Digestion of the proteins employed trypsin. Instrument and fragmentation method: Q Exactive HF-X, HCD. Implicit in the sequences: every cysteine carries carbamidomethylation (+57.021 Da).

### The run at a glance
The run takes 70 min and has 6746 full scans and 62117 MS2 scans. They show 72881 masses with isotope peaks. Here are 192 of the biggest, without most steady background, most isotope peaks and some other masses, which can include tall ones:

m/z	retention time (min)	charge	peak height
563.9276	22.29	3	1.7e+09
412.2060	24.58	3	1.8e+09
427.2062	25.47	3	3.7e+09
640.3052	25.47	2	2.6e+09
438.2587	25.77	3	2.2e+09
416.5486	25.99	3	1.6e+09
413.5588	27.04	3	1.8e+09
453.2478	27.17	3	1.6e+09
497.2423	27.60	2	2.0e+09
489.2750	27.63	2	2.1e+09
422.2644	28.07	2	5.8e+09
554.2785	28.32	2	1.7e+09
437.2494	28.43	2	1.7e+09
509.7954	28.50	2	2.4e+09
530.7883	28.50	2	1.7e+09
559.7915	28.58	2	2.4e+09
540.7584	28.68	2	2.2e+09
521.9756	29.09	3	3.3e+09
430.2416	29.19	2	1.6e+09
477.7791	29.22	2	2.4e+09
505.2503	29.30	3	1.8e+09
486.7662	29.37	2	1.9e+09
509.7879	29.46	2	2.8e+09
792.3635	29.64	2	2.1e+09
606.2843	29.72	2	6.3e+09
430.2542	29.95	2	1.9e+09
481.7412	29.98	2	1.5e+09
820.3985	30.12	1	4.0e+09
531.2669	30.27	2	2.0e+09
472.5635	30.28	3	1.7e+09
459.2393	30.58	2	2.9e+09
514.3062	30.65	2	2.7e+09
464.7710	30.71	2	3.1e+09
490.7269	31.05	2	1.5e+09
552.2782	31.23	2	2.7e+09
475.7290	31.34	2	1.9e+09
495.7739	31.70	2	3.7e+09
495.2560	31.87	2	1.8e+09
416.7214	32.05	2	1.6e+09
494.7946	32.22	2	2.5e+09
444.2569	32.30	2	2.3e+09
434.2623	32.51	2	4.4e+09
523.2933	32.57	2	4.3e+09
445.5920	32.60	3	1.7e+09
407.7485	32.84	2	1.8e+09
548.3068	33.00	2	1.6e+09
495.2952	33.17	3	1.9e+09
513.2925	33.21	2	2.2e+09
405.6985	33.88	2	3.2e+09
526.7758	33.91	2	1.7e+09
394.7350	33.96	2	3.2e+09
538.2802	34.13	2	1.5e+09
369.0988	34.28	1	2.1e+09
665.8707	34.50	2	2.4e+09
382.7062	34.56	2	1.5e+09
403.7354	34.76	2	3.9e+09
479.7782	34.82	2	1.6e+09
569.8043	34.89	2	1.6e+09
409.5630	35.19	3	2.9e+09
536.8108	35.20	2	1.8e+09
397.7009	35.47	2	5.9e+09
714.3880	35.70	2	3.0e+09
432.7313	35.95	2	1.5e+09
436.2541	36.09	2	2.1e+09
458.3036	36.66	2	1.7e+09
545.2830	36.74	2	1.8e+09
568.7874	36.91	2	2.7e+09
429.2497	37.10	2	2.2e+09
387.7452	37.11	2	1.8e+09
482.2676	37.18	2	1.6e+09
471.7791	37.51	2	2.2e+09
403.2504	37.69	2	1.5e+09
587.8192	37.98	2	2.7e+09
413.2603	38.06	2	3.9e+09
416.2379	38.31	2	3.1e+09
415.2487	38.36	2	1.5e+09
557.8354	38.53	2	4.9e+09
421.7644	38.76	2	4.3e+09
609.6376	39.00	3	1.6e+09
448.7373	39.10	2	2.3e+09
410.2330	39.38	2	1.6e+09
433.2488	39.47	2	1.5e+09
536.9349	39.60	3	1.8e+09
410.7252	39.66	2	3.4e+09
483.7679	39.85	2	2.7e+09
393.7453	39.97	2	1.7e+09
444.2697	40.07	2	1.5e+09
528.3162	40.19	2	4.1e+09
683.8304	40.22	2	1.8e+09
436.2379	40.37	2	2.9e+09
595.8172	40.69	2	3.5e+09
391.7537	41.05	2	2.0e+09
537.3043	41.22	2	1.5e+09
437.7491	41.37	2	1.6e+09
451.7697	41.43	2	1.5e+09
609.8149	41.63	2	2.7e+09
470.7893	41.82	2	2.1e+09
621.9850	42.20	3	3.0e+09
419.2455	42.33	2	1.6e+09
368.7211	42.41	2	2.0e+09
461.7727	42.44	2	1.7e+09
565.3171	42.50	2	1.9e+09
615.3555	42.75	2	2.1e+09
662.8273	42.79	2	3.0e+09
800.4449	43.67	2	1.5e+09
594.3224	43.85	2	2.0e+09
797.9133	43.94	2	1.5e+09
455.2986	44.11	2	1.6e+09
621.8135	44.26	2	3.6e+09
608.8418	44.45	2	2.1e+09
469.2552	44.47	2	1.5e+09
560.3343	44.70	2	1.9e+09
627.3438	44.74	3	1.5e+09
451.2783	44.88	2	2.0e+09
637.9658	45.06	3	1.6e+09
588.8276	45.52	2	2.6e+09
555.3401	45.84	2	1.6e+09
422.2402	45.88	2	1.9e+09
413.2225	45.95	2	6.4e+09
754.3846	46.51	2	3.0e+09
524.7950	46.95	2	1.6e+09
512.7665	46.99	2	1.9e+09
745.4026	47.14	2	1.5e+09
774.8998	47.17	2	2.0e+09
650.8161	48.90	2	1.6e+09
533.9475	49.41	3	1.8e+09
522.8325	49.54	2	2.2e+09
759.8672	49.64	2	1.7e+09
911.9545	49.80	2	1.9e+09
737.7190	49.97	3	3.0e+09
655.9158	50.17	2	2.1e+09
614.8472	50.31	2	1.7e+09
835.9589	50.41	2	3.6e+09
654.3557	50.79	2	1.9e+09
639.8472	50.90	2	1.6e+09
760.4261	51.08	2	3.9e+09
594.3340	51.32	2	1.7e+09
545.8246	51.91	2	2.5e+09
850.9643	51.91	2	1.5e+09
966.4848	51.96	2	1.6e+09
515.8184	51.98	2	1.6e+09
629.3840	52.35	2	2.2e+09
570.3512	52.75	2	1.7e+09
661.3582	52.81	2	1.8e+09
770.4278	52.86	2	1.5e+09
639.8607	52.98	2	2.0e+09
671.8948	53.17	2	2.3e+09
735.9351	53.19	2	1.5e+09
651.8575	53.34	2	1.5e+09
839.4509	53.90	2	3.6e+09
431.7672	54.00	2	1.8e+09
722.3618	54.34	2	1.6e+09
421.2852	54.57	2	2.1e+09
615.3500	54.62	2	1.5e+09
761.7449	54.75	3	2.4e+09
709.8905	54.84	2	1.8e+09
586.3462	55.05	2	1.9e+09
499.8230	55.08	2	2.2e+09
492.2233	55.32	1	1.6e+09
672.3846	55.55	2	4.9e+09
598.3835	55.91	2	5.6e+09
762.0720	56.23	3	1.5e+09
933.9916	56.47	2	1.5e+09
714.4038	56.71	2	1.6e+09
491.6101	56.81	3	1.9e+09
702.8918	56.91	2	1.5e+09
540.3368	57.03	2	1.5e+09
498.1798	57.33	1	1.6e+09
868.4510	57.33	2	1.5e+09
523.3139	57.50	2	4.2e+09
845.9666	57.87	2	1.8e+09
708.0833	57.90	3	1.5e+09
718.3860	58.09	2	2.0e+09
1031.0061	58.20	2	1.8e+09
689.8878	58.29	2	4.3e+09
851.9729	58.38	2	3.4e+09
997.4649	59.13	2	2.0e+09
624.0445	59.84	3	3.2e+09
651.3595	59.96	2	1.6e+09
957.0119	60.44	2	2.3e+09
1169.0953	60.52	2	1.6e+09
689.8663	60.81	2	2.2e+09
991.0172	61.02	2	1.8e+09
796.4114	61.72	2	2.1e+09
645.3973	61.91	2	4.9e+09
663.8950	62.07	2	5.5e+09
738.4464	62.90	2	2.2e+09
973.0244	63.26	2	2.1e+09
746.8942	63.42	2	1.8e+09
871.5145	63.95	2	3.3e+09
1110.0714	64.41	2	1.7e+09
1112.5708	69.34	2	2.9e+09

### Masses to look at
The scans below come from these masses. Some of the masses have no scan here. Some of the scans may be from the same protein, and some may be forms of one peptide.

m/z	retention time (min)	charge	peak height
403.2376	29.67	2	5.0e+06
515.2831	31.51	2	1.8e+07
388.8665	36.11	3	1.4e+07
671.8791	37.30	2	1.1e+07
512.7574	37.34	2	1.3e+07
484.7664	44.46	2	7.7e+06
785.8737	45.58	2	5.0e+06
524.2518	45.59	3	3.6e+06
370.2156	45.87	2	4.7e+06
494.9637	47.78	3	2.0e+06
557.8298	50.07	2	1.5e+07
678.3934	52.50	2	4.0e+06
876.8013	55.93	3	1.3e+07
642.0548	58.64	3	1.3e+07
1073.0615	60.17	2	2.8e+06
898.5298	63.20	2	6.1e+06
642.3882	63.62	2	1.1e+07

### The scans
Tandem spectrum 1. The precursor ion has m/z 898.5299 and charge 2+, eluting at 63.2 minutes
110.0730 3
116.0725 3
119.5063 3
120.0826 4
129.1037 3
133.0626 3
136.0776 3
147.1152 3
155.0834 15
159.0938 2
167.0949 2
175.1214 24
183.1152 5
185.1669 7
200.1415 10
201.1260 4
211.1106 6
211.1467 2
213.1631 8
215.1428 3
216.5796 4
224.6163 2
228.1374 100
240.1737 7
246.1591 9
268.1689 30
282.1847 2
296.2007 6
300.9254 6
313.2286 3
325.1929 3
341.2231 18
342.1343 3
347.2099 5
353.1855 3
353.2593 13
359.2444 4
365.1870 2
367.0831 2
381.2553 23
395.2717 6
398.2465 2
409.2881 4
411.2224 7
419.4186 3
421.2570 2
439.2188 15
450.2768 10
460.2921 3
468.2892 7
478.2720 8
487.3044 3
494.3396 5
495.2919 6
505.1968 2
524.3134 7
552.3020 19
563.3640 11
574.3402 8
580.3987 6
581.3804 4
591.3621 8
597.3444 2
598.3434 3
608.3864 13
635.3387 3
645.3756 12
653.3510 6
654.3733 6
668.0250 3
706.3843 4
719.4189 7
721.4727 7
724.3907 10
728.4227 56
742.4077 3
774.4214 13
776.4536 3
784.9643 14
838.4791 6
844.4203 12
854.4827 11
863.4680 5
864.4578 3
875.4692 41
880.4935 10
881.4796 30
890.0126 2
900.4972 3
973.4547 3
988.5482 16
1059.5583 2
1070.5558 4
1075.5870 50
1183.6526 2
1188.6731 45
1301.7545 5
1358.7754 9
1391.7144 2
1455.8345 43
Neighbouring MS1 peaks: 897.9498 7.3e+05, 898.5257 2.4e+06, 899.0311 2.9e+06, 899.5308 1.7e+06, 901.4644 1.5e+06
Peaks accounted for: internal PG (155.0834); y1 (175.1214); internal LS-H2O (183.1152); a2 (200.1415); internal LS (201.1260); b2-NH3 (211.1106); internal LP (211.1467); internal IT (215.1428); b2 (228.1374); y2 (246.1591); internal LPG (268.1689); a3 (313.2286); internal NLP (325.1929); b3 (341.2231); y3 (359.2444); internal LPGI (381.2553); internal PGILS (468.2892); b5-NH3 (478.2720); y4 (487.3044); y5 (574.3402); b6-NH3 (591.3621); b6 (608.3864); y6 (645.3756); y14-H2O²⁺ (719.4189); b7 (721.4727); y14²⁺ (728.4227); y7 (774.4214); y15-NH3²⁺ (776.4536); y15²⁺ (784.9643); y8 (875.4692); p-NH3²⁺ (890.0126); y9 (988.5482); y10 (1075.5870); y11 (1188.6731); y12 (1301.7545); y13 (1358.7754); y14 (1455.8345)
Top candidate: LNLPGILSITEASQIAR (confidence 99%)

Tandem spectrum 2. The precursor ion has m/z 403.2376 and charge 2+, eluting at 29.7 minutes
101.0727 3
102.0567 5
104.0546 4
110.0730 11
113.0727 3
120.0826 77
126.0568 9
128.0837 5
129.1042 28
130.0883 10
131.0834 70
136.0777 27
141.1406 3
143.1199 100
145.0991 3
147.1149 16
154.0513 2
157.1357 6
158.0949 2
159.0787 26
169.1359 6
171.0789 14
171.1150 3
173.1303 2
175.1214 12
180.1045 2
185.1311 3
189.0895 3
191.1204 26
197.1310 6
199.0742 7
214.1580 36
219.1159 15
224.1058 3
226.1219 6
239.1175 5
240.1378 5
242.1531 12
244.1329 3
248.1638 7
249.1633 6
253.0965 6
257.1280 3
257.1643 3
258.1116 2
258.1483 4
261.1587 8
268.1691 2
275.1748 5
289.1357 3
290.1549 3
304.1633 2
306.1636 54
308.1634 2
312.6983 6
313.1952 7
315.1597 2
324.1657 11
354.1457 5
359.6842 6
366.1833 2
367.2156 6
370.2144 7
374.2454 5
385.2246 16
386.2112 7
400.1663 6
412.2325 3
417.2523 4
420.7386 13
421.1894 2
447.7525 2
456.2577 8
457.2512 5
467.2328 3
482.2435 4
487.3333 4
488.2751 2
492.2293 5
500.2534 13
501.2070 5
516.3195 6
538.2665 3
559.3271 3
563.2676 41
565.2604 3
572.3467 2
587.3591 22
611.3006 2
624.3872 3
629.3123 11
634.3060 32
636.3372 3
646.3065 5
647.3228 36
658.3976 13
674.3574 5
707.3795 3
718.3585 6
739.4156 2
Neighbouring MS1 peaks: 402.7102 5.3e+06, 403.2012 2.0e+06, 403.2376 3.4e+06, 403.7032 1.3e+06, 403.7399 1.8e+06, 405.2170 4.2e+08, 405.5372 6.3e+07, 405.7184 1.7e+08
Peaks accounted for: immonium Q (101.0727); immonium F (120.0826); y1-H2O (129.1042); y1-NH3 (130.0883); y1 (147.1149); a2 (191.1204); b2 (219.1159); y2-H2O (257.1643); y2-NH3 (258.1483); y2 (275.1748); b3 (290.1549); internal IQQ (370.2144); b4-H2O (385.2246); y3-NH3 (386.2112); y4 (516.3195); y5 (587.3591); y6 (658.3976)
Top candidate: FAAIQQK (confidence 98%)

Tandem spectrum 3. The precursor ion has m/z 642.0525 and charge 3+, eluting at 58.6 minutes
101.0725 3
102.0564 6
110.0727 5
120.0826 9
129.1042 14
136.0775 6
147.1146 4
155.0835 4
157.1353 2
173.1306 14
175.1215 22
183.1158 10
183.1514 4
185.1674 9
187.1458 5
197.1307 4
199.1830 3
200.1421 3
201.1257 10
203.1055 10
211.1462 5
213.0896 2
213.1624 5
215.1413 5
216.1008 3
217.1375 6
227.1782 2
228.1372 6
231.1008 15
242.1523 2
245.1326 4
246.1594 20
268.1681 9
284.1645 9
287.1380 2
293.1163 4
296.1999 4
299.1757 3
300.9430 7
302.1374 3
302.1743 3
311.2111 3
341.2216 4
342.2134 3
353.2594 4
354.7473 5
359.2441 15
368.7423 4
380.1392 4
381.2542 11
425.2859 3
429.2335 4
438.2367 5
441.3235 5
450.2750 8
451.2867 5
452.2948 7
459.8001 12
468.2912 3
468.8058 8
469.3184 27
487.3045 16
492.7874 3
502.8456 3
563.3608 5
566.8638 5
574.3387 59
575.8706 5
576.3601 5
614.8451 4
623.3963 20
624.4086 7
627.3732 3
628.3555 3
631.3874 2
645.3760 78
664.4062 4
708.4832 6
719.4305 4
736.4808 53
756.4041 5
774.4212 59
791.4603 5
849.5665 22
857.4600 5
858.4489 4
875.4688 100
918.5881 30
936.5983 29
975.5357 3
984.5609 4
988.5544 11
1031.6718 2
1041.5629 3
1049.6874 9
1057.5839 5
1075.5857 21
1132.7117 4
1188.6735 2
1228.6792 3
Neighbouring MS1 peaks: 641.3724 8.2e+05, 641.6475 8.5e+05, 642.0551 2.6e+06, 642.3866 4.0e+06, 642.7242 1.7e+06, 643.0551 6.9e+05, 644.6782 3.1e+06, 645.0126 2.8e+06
Relative to scan 1, this peptide measures about 128.09 Da heavier. Shared peaks include that scan's y4, y5, y6, y7, y8, y9, y10 and y11. Shifted by that mass: that scan's b3 to 469.3184 (b4 here), b6 to 736.4808 (b7 here), b7 to 849.5665 (b8 here).
Peaks accounted for: immonium Q (101.0725); immonium E (102.0564); internal PG (155.0835); internal LS-CO (173.1306); y1 (175.1215); internal LS-H2O (183.1158); internal LP-CO (183.1514); internal IT-CO (187.1458); internal IT-H2O (197.1307); internal IL-CO (199.1830); internal LN-CO (200.1421); internal LS (201.1257); internal TE-CO (203.1055); internal LP (211.1462); internal TE-H2O (213.0896); internal IT (215.1413); internal SQ (216.1008); internal IL (227.1782); internal LN (228.1372); internal TE (231.1008); internal QI (242.1523); y2 (246.1594); internal LPG (268.1681); internal SIT-H2O (284.1645); internal ASQ (287.1380); internal TEA (302.1374); internal SIT (302.1743); internal LNL (341.2216); y3 (359.2441); b7²⁺ (368.7423); internal LPGI (381.2542); b8²⁺ (425.2859); y8-H2O²⁺ (429.2335); y8²⁺ (438.2367); a4 (441.3235); b4-NH3 (452.2948); b9-H2O²⁺ (459.8001); internal PGILS (468.2912); b9²⁺ (468.8058); b4 (469.3184); y4 (487.3045); b11-H2O²⁺ (566.8638); y5 (574.3387); b11²⁺ (575.8706); b6 (623.3963); y6-NH3 (628.3555); b12-H2O²⁺ (631.3874); y6 (645.3760); a7 (708.4832); b14²⁺ (719.4305); b7 (736.4808); y7-H2O (756.4041); y7 (774.4212); b8 (849.5665); y8-H2O (857.4600); y8-NH3 (858.4489); y8 (875.4688); b9-H2O (918.5881); b9 (936.5983); y9 (988.5544); b10-H2O (1031.6718); b10 (1049.6874); y10-H2O (1057.5839); y10 (1075.5857); y11 (1188.6735)
Top candidate: KLNLPGILSITEASQIAR (confidence 99%)

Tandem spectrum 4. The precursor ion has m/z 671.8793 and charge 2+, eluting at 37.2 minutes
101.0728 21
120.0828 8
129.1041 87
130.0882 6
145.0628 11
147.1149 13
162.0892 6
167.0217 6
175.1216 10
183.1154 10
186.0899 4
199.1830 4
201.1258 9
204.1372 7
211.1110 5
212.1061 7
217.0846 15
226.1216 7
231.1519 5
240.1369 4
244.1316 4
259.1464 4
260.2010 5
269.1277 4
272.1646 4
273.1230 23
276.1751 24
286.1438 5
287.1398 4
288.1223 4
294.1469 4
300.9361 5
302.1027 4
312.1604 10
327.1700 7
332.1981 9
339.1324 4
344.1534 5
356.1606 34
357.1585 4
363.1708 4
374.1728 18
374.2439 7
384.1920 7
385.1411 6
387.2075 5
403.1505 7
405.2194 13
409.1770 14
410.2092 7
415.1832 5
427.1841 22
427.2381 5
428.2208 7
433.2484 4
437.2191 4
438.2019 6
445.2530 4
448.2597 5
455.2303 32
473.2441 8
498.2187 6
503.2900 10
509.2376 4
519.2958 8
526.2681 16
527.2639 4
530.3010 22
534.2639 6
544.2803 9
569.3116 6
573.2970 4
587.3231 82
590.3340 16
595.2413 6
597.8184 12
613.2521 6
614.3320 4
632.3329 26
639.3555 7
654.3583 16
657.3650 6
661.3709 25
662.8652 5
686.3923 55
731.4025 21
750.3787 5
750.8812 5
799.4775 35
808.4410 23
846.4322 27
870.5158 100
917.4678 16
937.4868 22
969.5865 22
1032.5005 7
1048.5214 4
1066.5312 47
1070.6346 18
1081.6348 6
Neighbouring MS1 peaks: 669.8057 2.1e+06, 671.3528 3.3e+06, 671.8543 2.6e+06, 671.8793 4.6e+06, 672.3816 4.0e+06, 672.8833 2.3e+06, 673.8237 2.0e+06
Peaks accounted for: immonium Q (101.0728); y1-H2O (129.1041); y1-NH3 (130.0882); b2 (145.0628); y1 (147.1149); internal TV-H2O (183.1154); internal GQ (186.0899); internal TV (201.1258); y2 (204.1372); internal GQT-H2O (269.1277); internal TVA (272.1646); b3 (273.1230); internal GQT (287.1398); internal PTGA (327.1700); y4 (332.1981); b4-H2O (356.1606); b4 (374.1728); internal PTGAG (384.1920); y5 (433.2484); b5-H2O (455.2303); b5 (473.2441); b6-H2O (526.2681); y6 (530.3010); b6 (544.2803); y7-H2O (569.3116); y7 (587.3231); b7-H2O (639.3555); b7 (657.3650); y8 (686.3923); y9 (799.4775); y10 (870.5158); y11 (969.5865); y12 (1070.6346)
Top candidate: SGQTVAIVGPTGAGK (confidence 99%)
Another precursor seems to contribute: FKEEFAAAATTR (2+), giving y1 (175.1216); b2 (276.1751); b3 (405.2194); y4 (448.2597); y5 (519.2958); b4 (534.2639); y6 (590.3340); y7 (661.3709); y8 (808.4410); y9 (937.4868); b10 (1066.5312)

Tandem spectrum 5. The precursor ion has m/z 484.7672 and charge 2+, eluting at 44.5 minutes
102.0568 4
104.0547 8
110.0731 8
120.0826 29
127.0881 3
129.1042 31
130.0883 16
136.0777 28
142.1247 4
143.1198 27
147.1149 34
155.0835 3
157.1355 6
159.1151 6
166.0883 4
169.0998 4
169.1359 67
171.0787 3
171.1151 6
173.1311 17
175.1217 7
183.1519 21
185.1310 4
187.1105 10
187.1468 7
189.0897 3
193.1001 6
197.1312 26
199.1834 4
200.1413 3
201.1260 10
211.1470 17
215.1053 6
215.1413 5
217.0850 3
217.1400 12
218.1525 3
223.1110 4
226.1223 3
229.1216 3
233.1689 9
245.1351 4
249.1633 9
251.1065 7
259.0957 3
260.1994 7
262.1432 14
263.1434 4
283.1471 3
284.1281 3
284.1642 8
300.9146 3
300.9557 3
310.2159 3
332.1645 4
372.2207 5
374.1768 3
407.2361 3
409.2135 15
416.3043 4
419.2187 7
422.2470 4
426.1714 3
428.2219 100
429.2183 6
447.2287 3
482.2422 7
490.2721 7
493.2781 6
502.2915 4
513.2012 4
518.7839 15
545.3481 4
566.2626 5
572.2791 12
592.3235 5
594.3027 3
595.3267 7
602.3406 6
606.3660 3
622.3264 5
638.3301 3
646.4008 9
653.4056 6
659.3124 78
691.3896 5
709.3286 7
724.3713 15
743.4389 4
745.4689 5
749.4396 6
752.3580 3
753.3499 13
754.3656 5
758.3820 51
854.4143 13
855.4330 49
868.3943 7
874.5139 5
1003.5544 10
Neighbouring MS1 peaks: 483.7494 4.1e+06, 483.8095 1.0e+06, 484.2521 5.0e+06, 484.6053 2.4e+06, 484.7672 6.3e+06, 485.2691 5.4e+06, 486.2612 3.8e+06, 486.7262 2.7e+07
Peaks accounted for: immonium F (120.0826); y1-H2O (129.1042); y1-NH3 (130.0883); immonium Y (136.0777); y1 (147.1149); internal VS-CO (159.1151); internal VS-H2O (169.0998); internal PV-CO (169.1359); a2 (183.1519); internal VS (187.1105); internal PV (197.1312); b2 (211.1470); internal SY-CO (223.1110); internal SY (251.1065); y2 (262.1432); internal PVS (284.1642); b3 (310.2159); y3 (409.2135); y7-H2O²⁺ (419.2187); internal YFD (426.1714); y7²⁺ (428.2219); internal PVSY (447.2287); internal SYFD (513.2012); y4 (572.2791); internal PVSYF (594.3027); y5 (659.3124); internal PVSYFD (709.3286); y6 (758.3820); y7 (855.4330)
Top candidate: LPVSYFDK (confidence 99%)

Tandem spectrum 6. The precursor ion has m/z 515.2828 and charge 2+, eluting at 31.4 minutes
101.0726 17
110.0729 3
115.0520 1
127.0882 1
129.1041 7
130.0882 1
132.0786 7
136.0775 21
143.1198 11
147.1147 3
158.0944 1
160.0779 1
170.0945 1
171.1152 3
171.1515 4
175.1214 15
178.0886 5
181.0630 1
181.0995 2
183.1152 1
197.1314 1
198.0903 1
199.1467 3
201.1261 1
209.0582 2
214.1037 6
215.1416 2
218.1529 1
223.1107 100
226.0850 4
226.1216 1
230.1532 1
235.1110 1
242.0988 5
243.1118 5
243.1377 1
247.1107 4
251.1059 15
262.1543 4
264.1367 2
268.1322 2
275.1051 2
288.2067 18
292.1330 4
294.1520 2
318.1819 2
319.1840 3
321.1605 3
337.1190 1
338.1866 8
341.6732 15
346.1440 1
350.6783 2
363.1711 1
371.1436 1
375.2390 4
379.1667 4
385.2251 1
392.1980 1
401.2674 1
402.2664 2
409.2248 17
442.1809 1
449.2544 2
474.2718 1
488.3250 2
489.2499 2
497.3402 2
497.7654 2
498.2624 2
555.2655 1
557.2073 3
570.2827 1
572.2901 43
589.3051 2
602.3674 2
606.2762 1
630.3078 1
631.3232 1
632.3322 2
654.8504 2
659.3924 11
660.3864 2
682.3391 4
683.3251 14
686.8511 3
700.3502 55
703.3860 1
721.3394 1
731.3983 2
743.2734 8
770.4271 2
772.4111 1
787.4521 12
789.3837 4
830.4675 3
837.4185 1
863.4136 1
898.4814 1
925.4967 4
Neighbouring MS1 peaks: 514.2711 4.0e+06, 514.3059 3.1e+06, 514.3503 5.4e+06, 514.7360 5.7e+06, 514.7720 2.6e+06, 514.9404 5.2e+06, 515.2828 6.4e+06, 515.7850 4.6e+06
Peaks accounted for: immonium Q (101.0726); y1-NH3 (158.0944); y1 (175.1214); b2-NH3 (226.0850); b2 (243.1118); y2 (262.1543); y3 (375.2390); y7-H2O²⁺ (385.2251); y8-H2O²⁺ (449.2544); y4 (488.3250); y5 (602.3674); y6 (659.3924); y7-NH3 (770.4271); y7 (787.4521); y8-NH3 (898.4814)
Top candidate: NQQGNILSR (confidence 90%)

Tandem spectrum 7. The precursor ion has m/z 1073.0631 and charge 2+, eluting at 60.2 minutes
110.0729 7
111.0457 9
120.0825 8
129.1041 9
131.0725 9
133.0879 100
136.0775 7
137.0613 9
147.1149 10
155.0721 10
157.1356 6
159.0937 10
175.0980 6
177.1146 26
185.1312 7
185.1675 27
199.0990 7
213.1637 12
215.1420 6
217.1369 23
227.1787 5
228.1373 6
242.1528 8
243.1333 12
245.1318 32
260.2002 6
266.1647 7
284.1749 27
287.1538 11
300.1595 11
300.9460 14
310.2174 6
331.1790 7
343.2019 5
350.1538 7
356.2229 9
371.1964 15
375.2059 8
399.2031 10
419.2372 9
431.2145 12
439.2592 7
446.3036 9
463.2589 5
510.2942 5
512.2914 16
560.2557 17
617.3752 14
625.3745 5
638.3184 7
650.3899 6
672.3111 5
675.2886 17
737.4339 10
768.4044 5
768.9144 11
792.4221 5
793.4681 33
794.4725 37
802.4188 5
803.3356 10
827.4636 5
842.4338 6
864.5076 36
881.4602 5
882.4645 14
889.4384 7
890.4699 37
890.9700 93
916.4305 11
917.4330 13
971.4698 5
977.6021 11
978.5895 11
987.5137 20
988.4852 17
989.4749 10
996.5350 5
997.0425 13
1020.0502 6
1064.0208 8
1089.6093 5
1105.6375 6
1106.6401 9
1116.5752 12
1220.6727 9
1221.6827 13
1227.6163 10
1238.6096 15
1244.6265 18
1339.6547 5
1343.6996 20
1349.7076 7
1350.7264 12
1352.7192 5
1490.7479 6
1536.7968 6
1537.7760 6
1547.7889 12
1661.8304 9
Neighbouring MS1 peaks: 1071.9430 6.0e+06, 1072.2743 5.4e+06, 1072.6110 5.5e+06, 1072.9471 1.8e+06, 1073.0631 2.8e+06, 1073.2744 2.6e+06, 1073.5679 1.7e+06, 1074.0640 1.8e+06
Peaks accounted for: immonium F (120.0825); y1-H2O (129.1041); immonium Y (136.0775); y1 (147.1149); a2 (157.1356); b2 (185.1312); b3 (242.1528); y2 (260.2002); a4 (343.2019); b4 (371.1964); y4 (446.3036); b7-NH3 (638.3184); y6 (650.3899); y7 (737.4339); b8 (802.4188); y9 (987.5137); y10 (1116.5752); b12-H2O (1227.6163); y11 (1244.6265); y12 (1343.6996); y13 (1490.7479); y14 (1547.7889); y15 (1661.8304)
Top candidate: ALGELNGFVQESYSGFSVIK (confidence 99%)

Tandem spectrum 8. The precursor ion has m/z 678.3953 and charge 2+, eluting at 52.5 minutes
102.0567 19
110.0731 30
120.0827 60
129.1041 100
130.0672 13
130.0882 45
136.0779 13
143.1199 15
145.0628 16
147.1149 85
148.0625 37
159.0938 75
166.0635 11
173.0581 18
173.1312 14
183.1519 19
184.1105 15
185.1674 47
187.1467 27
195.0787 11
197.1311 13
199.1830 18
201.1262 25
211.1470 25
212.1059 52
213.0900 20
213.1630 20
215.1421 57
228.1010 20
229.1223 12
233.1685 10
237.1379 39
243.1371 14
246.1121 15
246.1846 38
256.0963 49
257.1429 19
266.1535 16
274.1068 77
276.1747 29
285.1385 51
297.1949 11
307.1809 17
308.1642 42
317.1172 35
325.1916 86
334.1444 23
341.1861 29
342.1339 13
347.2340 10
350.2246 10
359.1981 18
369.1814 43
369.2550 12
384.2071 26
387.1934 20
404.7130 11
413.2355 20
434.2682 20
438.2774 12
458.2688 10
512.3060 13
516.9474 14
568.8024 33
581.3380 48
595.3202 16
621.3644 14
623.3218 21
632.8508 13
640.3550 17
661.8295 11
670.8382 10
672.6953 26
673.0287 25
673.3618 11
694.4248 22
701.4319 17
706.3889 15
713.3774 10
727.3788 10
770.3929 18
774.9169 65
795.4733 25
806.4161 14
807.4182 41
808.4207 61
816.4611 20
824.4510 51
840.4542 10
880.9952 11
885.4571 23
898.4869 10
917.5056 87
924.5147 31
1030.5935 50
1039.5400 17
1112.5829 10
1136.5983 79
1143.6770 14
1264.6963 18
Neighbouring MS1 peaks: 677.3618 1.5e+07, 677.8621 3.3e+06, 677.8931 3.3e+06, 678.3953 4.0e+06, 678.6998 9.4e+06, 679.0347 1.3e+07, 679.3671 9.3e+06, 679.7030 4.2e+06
Peaks accounted for: immonium E (102.0567); y1-H2O (129.1041); y1-NH3 (130.0882); y1 (147.1149); a2 (184.1105); b2-NH3 (195.0787); b2 (212.1059); y2 (246.1846); a3 (297.1949); b3-H2O (307.1809); b3-NH3 (308.1642); b3 (325.1916); b4 (438.2774); y6 (701.4319); y7 (816.4611); y8 (917.5056); y9 (1030.5935); y10 (1143.6770)
Top candidate: NPLITDLNVEVK isolated at M+1 (confidence 99%)

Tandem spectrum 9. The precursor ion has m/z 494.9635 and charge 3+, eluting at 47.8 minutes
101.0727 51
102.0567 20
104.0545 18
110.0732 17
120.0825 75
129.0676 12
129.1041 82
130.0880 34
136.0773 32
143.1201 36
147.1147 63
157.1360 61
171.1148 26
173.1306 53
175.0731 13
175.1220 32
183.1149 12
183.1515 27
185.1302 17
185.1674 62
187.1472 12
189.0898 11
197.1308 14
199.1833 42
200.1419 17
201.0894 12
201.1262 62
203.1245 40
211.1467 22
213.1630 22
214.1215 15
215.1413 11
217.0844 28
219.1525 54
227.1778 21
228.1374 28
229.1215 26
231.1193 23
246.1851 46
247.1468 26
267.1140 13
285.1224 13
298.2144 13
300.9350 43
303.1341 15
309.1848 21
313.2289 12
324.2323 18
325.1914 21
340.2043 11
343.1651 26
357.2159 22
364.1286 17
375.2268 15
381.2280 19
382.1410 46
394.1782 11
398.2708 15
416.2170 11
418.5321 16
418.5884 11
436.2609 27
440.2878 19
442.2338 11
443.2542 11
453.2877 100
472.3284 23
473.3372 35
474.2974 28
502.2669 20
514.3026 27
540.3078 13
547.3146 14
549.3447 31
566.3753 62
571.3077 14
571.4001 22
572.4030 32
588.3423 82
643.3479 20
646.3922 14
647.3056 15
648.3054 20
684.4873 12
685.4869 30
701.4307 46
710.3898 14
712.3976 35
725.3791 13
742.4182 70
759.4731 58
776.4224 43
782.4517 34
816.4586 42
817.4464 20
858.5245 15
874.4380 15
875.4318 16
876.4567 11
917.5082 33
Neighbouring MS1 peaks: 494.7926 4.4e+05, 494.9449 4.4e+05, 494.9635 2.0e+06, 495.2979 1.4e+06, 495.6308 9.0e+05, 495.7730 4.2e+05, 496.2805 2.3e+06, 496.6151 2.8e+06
Peaks accounted for: immonium E (102.0567); y1-H2O (129.1041); y1-NH3 (130.0880); y1 (147.1147); y2 (246.1851); internal PLI (324.2323); internal NPL (325.1914); b3 (340.2043); internal DLN (343.1651); y3-H2O (357.2159); y3 (375.2268); b4-NH3 (436.2609); internal DLNV (442.2338); internal LITD (443.2542); b4 (453.2877); y4 (474.2974); internal PLITD (540.3078); b5-NH3 (549.3447); b5 (566.3753); y5 (588.3423); y6 (701.4307); b7 (782.4517); y7 (816.4586); y8 (917.5082)
Top candidate: KNPLITDLNVEVK (confidence 98%)
Another precursor seems to contribute: SSQLVAIIR (2+), giving b2 (175.0731); y1 (175.1220); b3 (303.1341); b4 (416.2170); y4 (472.3284); y5 (571.4001); y6 (684.4873)

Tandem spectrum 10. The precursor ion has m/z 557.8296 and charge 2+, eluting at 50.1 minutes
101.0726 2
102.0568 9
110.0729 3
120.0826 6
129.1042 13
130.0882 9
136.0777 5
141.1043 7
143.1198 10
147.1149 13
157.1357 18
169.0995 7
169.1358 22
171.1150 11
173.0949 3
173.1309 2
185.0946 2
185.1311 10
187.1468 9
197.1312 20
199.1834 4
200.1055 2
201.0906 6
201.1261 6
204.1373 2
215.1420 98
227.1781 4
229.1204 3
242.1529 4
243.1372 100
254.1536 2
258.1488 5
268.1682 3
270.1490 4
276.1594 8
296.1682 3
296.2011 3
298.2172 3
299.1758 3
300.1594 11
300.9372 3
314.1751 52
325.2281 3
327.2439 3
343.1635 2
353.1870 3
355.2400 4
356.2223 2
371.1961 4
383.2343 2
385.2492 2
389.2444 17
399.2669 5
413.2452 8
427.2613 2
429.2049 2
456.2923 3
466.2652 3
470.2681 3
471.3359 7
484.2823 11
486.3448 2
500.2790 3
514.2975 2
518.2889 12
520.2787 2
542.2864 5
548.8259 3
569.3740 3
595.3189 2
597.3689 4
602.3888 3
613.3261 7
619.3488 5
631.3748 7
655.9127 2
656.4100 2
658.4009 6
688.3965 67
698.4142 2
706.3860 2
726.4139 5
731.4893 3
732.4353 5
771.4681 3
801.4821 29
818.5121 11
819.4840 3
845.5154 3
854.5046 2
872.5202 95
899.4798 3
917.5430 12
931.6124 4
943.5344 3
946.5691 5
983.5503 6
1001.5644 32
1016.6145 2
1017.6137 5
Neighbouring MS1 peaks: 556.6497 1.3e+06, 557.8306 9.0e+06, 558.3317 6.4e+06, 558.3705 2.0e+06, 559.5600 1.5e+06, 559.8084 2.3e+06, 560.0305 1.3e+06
Peaks accounted for: immonium E (102.0568); y1-H2O (129.1042); y1-NH3 (130.0882); internal IG-CO (143.1198); y1 (147.1149); internal AI-CO (157.1357); internal IG (171.1150); internal EA-CO (173.0949); internal AI (185.1311); internal EA (201.0906); a2 (215.1420); internal AIG (242.1529); b2 (243.1372); y2-H2O (258.1488); y2 (276.1594); b3-H2O (296.1682); internal GLE (300.1594); b3 (314.1751); internal AIGL (355.2400); internal LEL (356.2223); internal EAIG (371.1961); y3 (389.2444); a4 (399.2669); internal IGLE (413.2452); b4 (427.2613); b5 (484.2823); y4-H2O (500.2790); y4 (518.2889); p-H2O²⁺ (548.8259); a6 (569.3740); b6 (597.3689); y5 (631.3748); y6 (688.3965); a7 (698.4142); b7 (726.4139); y7 (801.4821); y8-H2O (854.5046); y8 (872.5202); y9-H2O (983.5503); y9 (1001.5644)
Top candidate: IEAIGLELEK (confidence 99%)

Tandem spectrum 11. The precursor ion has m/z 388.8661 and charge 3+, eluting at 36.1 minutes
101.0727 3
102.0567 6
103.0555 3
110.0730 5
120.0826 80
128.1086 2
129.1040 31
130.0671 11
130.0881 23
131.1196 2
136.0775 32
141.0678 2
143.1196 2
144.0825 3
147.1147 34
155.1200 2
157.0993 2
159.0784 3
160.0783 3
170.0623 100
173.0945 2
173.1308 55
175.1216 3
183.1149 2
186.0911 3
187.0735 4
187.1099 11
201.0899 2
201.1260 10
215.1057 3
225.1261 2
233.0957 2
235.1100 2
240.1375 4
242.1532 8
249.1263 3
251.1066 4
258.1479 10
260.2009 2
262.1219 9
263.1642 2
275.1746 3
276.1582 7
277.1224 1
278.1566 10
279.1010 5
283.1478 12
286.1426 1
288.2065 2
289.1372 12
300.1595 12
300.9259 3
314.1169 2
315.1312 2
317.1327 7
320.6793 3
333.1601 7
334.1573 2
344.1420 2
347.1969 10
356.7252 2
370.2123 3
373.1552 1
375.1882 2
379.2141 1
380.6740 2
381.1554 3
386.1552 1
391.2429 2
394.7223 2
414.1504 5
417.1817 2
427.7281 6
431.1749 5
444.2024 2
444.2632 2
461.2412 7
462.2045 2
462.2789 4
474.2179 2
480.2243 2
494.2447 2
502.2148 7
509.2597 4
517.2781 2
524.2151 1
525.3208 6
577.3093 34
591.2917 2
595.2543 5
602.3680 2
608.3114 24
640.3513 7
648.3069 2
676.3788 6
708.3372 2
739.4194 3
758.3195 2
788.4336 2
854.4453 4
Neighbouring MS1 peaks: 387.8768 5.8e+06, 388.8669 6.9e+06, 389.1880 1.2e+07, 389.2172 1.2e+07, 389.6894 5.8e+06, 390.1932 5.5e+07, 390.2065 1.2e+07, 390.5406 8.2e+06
Peaks accounted for: immonium H (110.0730); immonium F (120.0826); y1-H2O (129.1040); y1-NH3 (130.0881); immonium Y (136.0775); y1 (147.1147); internal GAI (242.1532); y2 (260.2009); y5²⁺ (263.1642); a2 (283.1478); y6²⁺ (320.6793); y7²⁺ (370.2123); internal HGAI (379.2141); internal DHGA (381.1554); y8²⁺ (427.7281); y9²⁺ (509.2597); y5 (525.3208); y6 (640.3513); y7 (739.4194); y8 (854.4453)
Top candidate: FYDVDHGAIK (confidence 99%)
Another precursor seems to contribute: TVDALMK (2+), giving b2 (201.1260); y2 (278.1566); y3 (391.2429); y4 (462.2789); y5 (577.3093); y6 (676.3788)

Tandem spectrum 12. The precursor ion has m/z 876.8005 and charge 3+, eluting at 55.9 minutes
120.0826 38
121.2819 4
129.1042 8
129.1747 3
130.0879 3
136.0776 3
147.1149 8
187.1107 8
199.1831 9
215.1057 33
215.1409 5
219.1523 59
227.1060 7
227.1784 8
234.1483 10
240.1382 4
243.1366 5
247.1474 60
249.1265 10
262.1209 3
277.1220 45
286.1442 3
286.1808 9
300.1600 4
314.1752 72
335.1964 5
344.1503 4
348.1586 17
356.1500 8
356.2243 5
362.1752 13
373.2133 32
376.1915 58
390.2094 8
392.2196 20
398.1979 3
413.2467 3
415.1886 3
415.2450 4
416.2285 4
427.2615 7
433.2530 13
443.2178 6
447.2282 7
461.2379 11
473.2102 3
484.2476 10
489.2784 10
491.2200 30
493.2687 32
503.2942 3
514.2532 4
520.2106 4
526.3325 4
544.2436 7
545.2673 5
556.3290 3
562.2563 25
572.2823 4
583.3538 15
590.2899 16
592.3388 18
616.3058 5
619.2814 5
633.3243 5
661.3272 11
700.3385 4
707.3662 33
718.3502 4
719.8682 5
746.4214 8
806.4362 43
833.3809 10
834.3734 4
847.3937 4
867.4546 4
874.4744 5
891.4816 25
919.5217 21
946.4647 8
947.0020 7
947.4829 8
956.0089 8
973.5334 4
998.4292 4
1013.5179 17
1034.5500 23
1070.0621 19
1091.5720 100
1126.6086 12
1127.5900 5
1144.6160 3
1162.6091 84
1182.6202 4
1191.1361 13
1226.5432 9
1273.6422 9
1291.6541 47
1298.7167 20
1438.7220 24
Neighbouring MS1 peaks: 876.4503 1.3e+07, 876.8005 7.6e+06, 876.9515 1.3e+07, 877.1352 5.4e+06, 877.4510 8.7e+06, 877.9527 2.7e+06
Peaks accounted for: immonium F (120.0826); y1-H2O (129.1042); y1-NH3 (130.0879); immonium Y (136.0776); y1 (147.1149); y3²⁺ (187.1107); a2 (219.1523); b2 (247.1474); internal EPE (356.1500); internal EIL (356.2243); y3 (373.2133); b3 (376.1915); internal FEI (390.2094); internal PEEK (484.2476); b4 (489.2784); internal FEIL (503.2942); y5 (583.3538); y6 (746.4214); y7 (874.4744); y15²⁺ (891.4816); y16-H2O²⁺ (947.0020); y16-NH3²⁺ (947.4829); y16²⁺ (956.0089); y17²⁺ (1013.5179); y18²⁺ (1070.0621); y19²⁺ (1126.6086); y20-NH3²⁺ (1182.6202); y20²⁺ (1191.1361); y11 (1298.7167)
Top candidate: VFEILDEPEEKPDLVQYPLPEK isolated at M+1 (confidence 99%)

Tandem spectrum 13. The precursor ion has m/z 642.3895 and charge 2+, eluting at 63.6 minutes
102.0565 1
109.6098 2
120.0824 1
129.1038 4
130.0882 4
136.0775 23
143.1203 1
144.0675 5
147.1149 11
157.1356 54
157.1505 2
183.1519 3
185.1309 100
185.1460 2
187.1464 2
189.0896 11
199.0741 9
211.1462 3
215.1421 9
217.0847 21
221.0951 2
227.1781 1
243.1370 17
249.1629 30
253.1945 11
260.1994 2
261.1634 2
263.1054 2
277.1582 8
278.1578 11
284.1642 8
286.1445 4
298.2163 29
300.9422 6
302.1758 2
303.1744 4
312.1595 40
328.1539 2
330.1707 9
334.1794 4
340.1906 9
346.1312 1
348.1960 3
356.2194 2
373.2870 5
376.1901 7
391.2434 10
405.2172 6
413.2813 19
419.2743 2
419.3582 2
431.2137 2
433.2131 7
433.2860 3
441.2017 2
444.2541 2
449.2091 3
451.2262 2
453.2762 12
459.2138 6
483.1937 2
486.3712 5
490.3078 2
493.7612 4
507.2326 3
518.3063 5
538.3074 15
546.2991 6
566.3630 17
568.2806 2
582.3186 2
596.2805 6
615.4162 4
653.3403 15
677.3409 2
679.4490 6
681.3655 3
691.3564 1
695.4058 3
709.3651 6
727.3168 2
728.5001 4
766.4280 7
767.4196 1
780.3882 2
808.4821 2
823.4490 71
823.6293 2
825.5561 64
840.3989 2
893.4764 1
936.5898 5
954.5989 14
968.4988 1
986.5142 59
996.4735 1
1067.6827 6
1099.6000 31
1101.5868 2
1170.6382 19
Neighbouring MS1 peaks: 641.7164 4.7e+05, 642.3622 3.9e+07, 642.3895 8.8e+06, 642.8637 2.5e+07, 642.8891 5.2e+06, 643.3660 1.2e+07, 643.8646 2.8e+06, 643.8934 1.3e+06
Peaks accounted for: immonium E (102.0565); y1-H2O (129.1038); y1-NH3 (130.0882); y1 (147.1149); a2 (189.0896); b2-H2O (199.0741); b2 (217.0847); y2 (260.1994); a3 (302.1758); b3-H2O (312.1595); b3 (330.1707); internal LEP (340.1906); y3 (373.2870); y7²⁺ (413.2813); b4-H2O (441.2017); internal LEPI (453.2762); b4 (459.2138); y4 (486.3712); internal PIELL (566.3630); y5 (615.4162); internal PIELLI (679.4490); y6 (728.5001); b7-H2O (780.3882); y7 (825.5561); b8-H2O (893.4764); y8-H2O (936.5898); y8 (954.5989); y9 (1067.6827)
Top candidate: DTLEPIELLIK (confidence 90%)
Another precursor seems to contribute: IALYGIDFLMK (2+), giving b2 (185.1309); y2 (278.1578); b3 (298.2163); y3 (391.2434); b5 (518.3063); y5 (653.3403); y6 (766.4280); y7 (823.4490); y8 (986.5142); y9 (1099.6000); y10 (1170.6382)

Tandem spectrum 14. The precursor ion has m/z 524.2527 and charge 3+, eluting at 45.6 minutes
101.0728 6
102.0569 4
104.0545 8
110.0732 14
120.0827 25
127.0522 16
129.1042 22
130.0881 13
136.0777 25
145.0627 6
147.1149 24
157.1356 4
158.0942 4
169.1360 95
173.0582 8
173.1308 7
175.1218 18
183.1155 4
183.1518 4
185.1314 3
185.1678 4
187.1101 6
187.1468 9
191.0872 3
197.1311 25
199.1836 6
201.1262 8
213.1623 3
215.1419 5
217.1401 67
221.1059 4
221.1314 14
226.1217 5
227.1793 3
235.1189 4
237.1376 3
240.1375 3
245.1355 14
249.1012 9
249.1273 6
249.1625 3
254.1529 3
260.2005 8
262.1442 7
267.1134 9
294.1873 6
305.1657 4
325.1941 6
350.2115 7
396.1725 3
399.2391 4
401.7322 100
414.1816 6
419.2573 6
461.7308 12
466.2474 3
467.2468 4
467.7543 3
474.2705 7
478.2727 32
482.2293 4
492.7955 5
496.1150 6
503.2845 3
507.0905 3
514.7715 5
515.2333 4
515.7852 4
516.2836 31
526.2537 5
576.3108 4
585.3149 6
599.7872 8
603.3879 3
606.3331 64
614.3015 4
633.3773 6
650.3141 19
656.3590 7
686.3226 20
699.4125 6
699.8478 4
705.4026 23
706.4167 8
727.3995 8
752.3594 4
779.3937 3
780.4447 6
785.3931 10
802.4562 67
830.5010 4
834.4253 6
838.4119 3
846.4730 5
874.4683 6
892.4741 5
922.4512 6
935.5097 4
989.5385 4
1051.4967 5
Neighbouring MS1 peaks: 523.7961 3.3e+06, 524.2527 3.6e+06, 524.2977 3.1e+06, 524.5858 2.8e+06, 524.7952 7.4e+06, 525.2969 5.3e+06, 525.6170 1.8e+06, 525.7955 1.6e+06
Peaks accounted for: immonium E (102.0569); immonium H (110.0732); immonium F (120.0827); y1-H2O (129.1042); y1-NH3 (130.0881); immonium Y (136.0777); a2 (145.0627); y1 (147.1149); b2 (173.0582); y2 (262.1442); y8²⁺ (461.7308); y4 (482.2293); y9²⁺ (526.2537); y10²⁺ (599.7872); y11²⁺ (650.3141); y6 (686.3226); y12²⁺ (699.8478); y7 (785.3931); y8 (922.4512); y9 (1051.4967)
Top candidate: GDVTFEHVGFGYDK (confidence 99%)
Another precursor seems to contribute: RLEWAAFR (2+), giving y1 (175.1218); b3 (399.2391); b5 (656.3590); b6 (727.3995); y6 (779.3937); b7 (874.4683); y7 (892.4741)

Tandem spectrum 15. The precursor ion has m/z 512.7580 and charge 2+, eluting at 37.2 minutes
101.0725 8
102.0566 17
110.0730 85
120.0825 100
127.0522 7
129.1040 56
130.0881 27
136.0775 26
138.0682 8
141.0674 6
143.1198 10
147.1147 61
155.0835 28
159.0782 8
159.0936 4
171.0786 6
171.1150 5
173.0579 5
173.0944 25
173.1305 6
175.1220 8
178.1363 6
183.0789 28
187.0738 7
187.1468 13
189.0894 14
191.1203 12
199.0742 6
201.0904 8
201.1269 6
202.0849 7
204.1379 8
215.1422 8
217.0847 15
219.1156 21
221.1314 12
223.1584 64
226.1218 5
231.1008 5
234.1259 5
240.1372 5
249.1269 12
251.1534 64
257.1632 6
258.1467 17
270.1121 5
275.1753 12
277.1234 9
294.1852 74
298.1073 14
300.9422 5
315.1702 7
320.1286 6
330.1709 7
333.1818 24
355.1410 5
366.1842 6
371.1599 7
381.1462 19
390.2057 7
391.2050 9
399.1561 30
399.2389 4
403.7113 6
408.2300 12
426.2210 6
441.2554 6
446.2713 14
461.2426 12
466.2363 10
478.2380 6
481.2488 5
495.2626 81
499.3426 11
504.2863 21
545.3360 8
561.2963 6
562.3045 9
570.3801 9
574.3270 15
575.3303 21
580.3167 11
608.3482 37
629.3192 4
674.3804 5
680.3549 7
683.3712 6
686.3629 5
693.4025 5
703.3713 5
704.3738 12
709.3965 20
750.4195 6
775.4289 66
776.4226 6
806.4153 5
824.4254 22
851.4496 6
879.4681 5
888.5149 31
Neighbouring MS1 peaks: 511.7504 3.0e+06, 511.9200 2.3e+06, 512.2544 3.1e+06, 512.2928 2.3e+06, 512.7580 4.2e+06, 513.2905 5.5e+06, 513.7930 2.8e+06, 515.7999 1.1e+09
Peaks accounted for: a1 (102.0566); immonium F (120.0825); y1-H2O (129.1040); y1-NH3 (130.0881); y1 (147.1147); a2 (173.0944); b2-H2O (183.0789); b2 (201.0904); y2 (294.1852); b3-H2O (298.1073); internal LSN (315.1702); internal DTL (330.1709); y3-NH3 (391.2050); b4-H2O (399.1561); y7-H2O²⁺ (403.7113); y3 (408.2300); y4-NH3 (478.2380); y4 (495.2626); y5 (608.3482); y6 (709.3965); y7-H2O (806.4153); y7 (824.4254)
Top candidate: EADTLSNFK (confidence 99%)
Another precursor seems to contribute: HLTEVLGEK (2+), giving b2 (251.1534); y3 (333.1818); b4 (481.2488); y5 (545.3360); b5 (580.3167); y6 (674.3804); b6 (693.4025); b7 (750.4195); y7 (775.4289); b8 (879.4681); y8 (888.5149)

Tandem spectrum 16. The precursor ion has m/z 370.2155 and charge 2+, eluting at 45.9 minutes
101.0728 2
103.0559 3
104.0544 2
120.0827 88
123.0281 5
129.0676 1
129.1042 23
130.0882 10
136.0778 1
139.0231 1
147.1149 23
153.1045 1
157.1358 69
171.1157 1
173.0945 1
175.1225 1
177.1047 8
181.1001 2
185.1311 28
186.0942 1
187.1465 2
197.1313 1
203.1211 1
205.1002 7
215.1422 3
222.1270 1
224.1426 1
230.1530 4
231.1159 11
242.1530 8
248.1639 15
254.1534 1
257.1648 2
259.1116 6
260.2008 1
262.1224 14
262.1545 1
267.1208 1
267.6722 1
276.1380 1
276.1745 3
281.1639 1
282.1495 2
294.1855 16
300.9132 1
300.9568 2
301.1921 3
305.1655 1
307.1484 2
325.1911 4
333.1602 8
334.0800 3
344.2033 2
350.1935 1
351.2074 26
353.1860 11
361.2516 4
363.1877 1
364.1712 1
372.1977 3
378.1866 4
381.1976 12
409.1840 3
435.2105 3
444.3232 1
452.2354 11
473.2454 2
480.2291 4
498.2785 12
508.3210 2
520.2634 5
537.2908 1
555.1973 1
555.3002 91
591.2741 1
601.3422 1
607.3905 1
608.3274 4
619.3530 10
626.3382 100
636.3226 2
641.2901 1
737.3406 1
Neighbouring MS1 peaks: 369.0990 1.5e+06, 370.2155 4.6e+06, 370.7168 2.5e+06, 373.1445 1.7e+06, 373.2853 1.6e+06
Peaks accounted for: internal AG-CO (101.0728); immonium F (120.0827); internal AG (129.0676); y1-H2O (129.1042); y1-NH3 (130.0882); y1 (147.1149); a2 (157.1358); internal GF-CO (177.1047); b2 (185.1311); internal GF (205.1002); b3-H2O (224.1426); b3 (242.1530); internal GFG (262.1224); internal AGF (276.1380); y2-H2O (276.1745); y2 (294.1855); internal AGFG (333.1602); y3 (351.2074); y4 (498.2785); y5 (555.3002); y6 (626.3382)
Top candidate: LAGFGFK (confidence 99%)

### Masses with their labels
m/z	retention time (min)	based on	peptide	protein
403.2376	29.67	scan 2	FAAIQQK	pyrC
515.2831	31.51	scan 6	NQQGNILSR	ABC transporter ATP-binding protein/permease (A0AAW8R7M5)
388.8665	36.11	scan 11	FYDVDHGAIK	ABC transporter ATP-binding protein/permease (A0AAW8R7M5)
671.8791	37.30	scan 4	SGQTVAIVGPTGAGK	ABC transporter ATP-binding protein/permease (A0AAW8R7M5)
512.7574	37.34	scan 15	EADTLSNFK	ABC transporter ATP-binding protein/permease (A0AAW8R7M5)
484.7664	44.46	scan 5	LPVSYFDK	ABC transporter ATP-binding protein/permease (A0AAW8R7M5)
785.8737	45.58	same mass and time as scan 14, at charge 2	GDVTFEHVGFGYDK	ABC transporter ATP-binding protein/permease (A0AAW8R7M5)
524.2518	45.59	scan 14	GDVTFEHVGFGYDK	ABC transporter ATP-binding protein/permease (A0AAW8R7M5)
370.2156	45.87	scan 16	LAGFGFK	ABC transporter ATP-binding protein/permease (A0AAW8R7M5)
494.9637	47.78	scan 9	KNPLITDLNVEVK	ABC transporter ATP-binding protein/permease (A0AAW8R7M5)
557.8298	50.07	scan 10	IEAIGLELEK	pyrC
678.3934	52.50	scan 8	NPLITDLNVEVK isolated at M+1	ABC transporter ATP-binding protein/permease (A0AAW8R7M5)
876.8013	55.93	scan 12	VFEILDEPEEKPDLVQYPLPEK isolated at M+1	ABC transporter ATP-binding protein/permease (A0AAW8R7M5)
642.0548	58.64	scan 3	KLNLPGILSITEASQIAR	pyrC
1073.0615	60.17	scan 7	ALGELNGFVQESYSGFSVIK	ABC transporter ATP-binding protein/permease (A0AAW8R7M5)
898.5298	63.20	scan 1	LNLPGILSITEASQIAR	pyrC
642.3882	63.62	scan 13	DTLEPIELLIK	pyrC

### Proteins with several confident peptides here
- Scans 1, 2, 3, 10 and 13: 5 peptides of Dihydroorotase (pyrC, A0A7Z8CXR2). These scans cover residues 15-25, 29-38, 107-113 and 201-218 of its 428 residues.
- Scans 4, 5, 6, 7, 8, 9, 11, 12, 14, 15 and 16: 11 peptides of ABC transporter ATP-binding protein/permease (MX635_04780, A0AAW8R7M5). These scans cover residues 118-134, 206-225, 230-238, 244-250, 325-346, 349-390 and 400-409 of its 592 residues.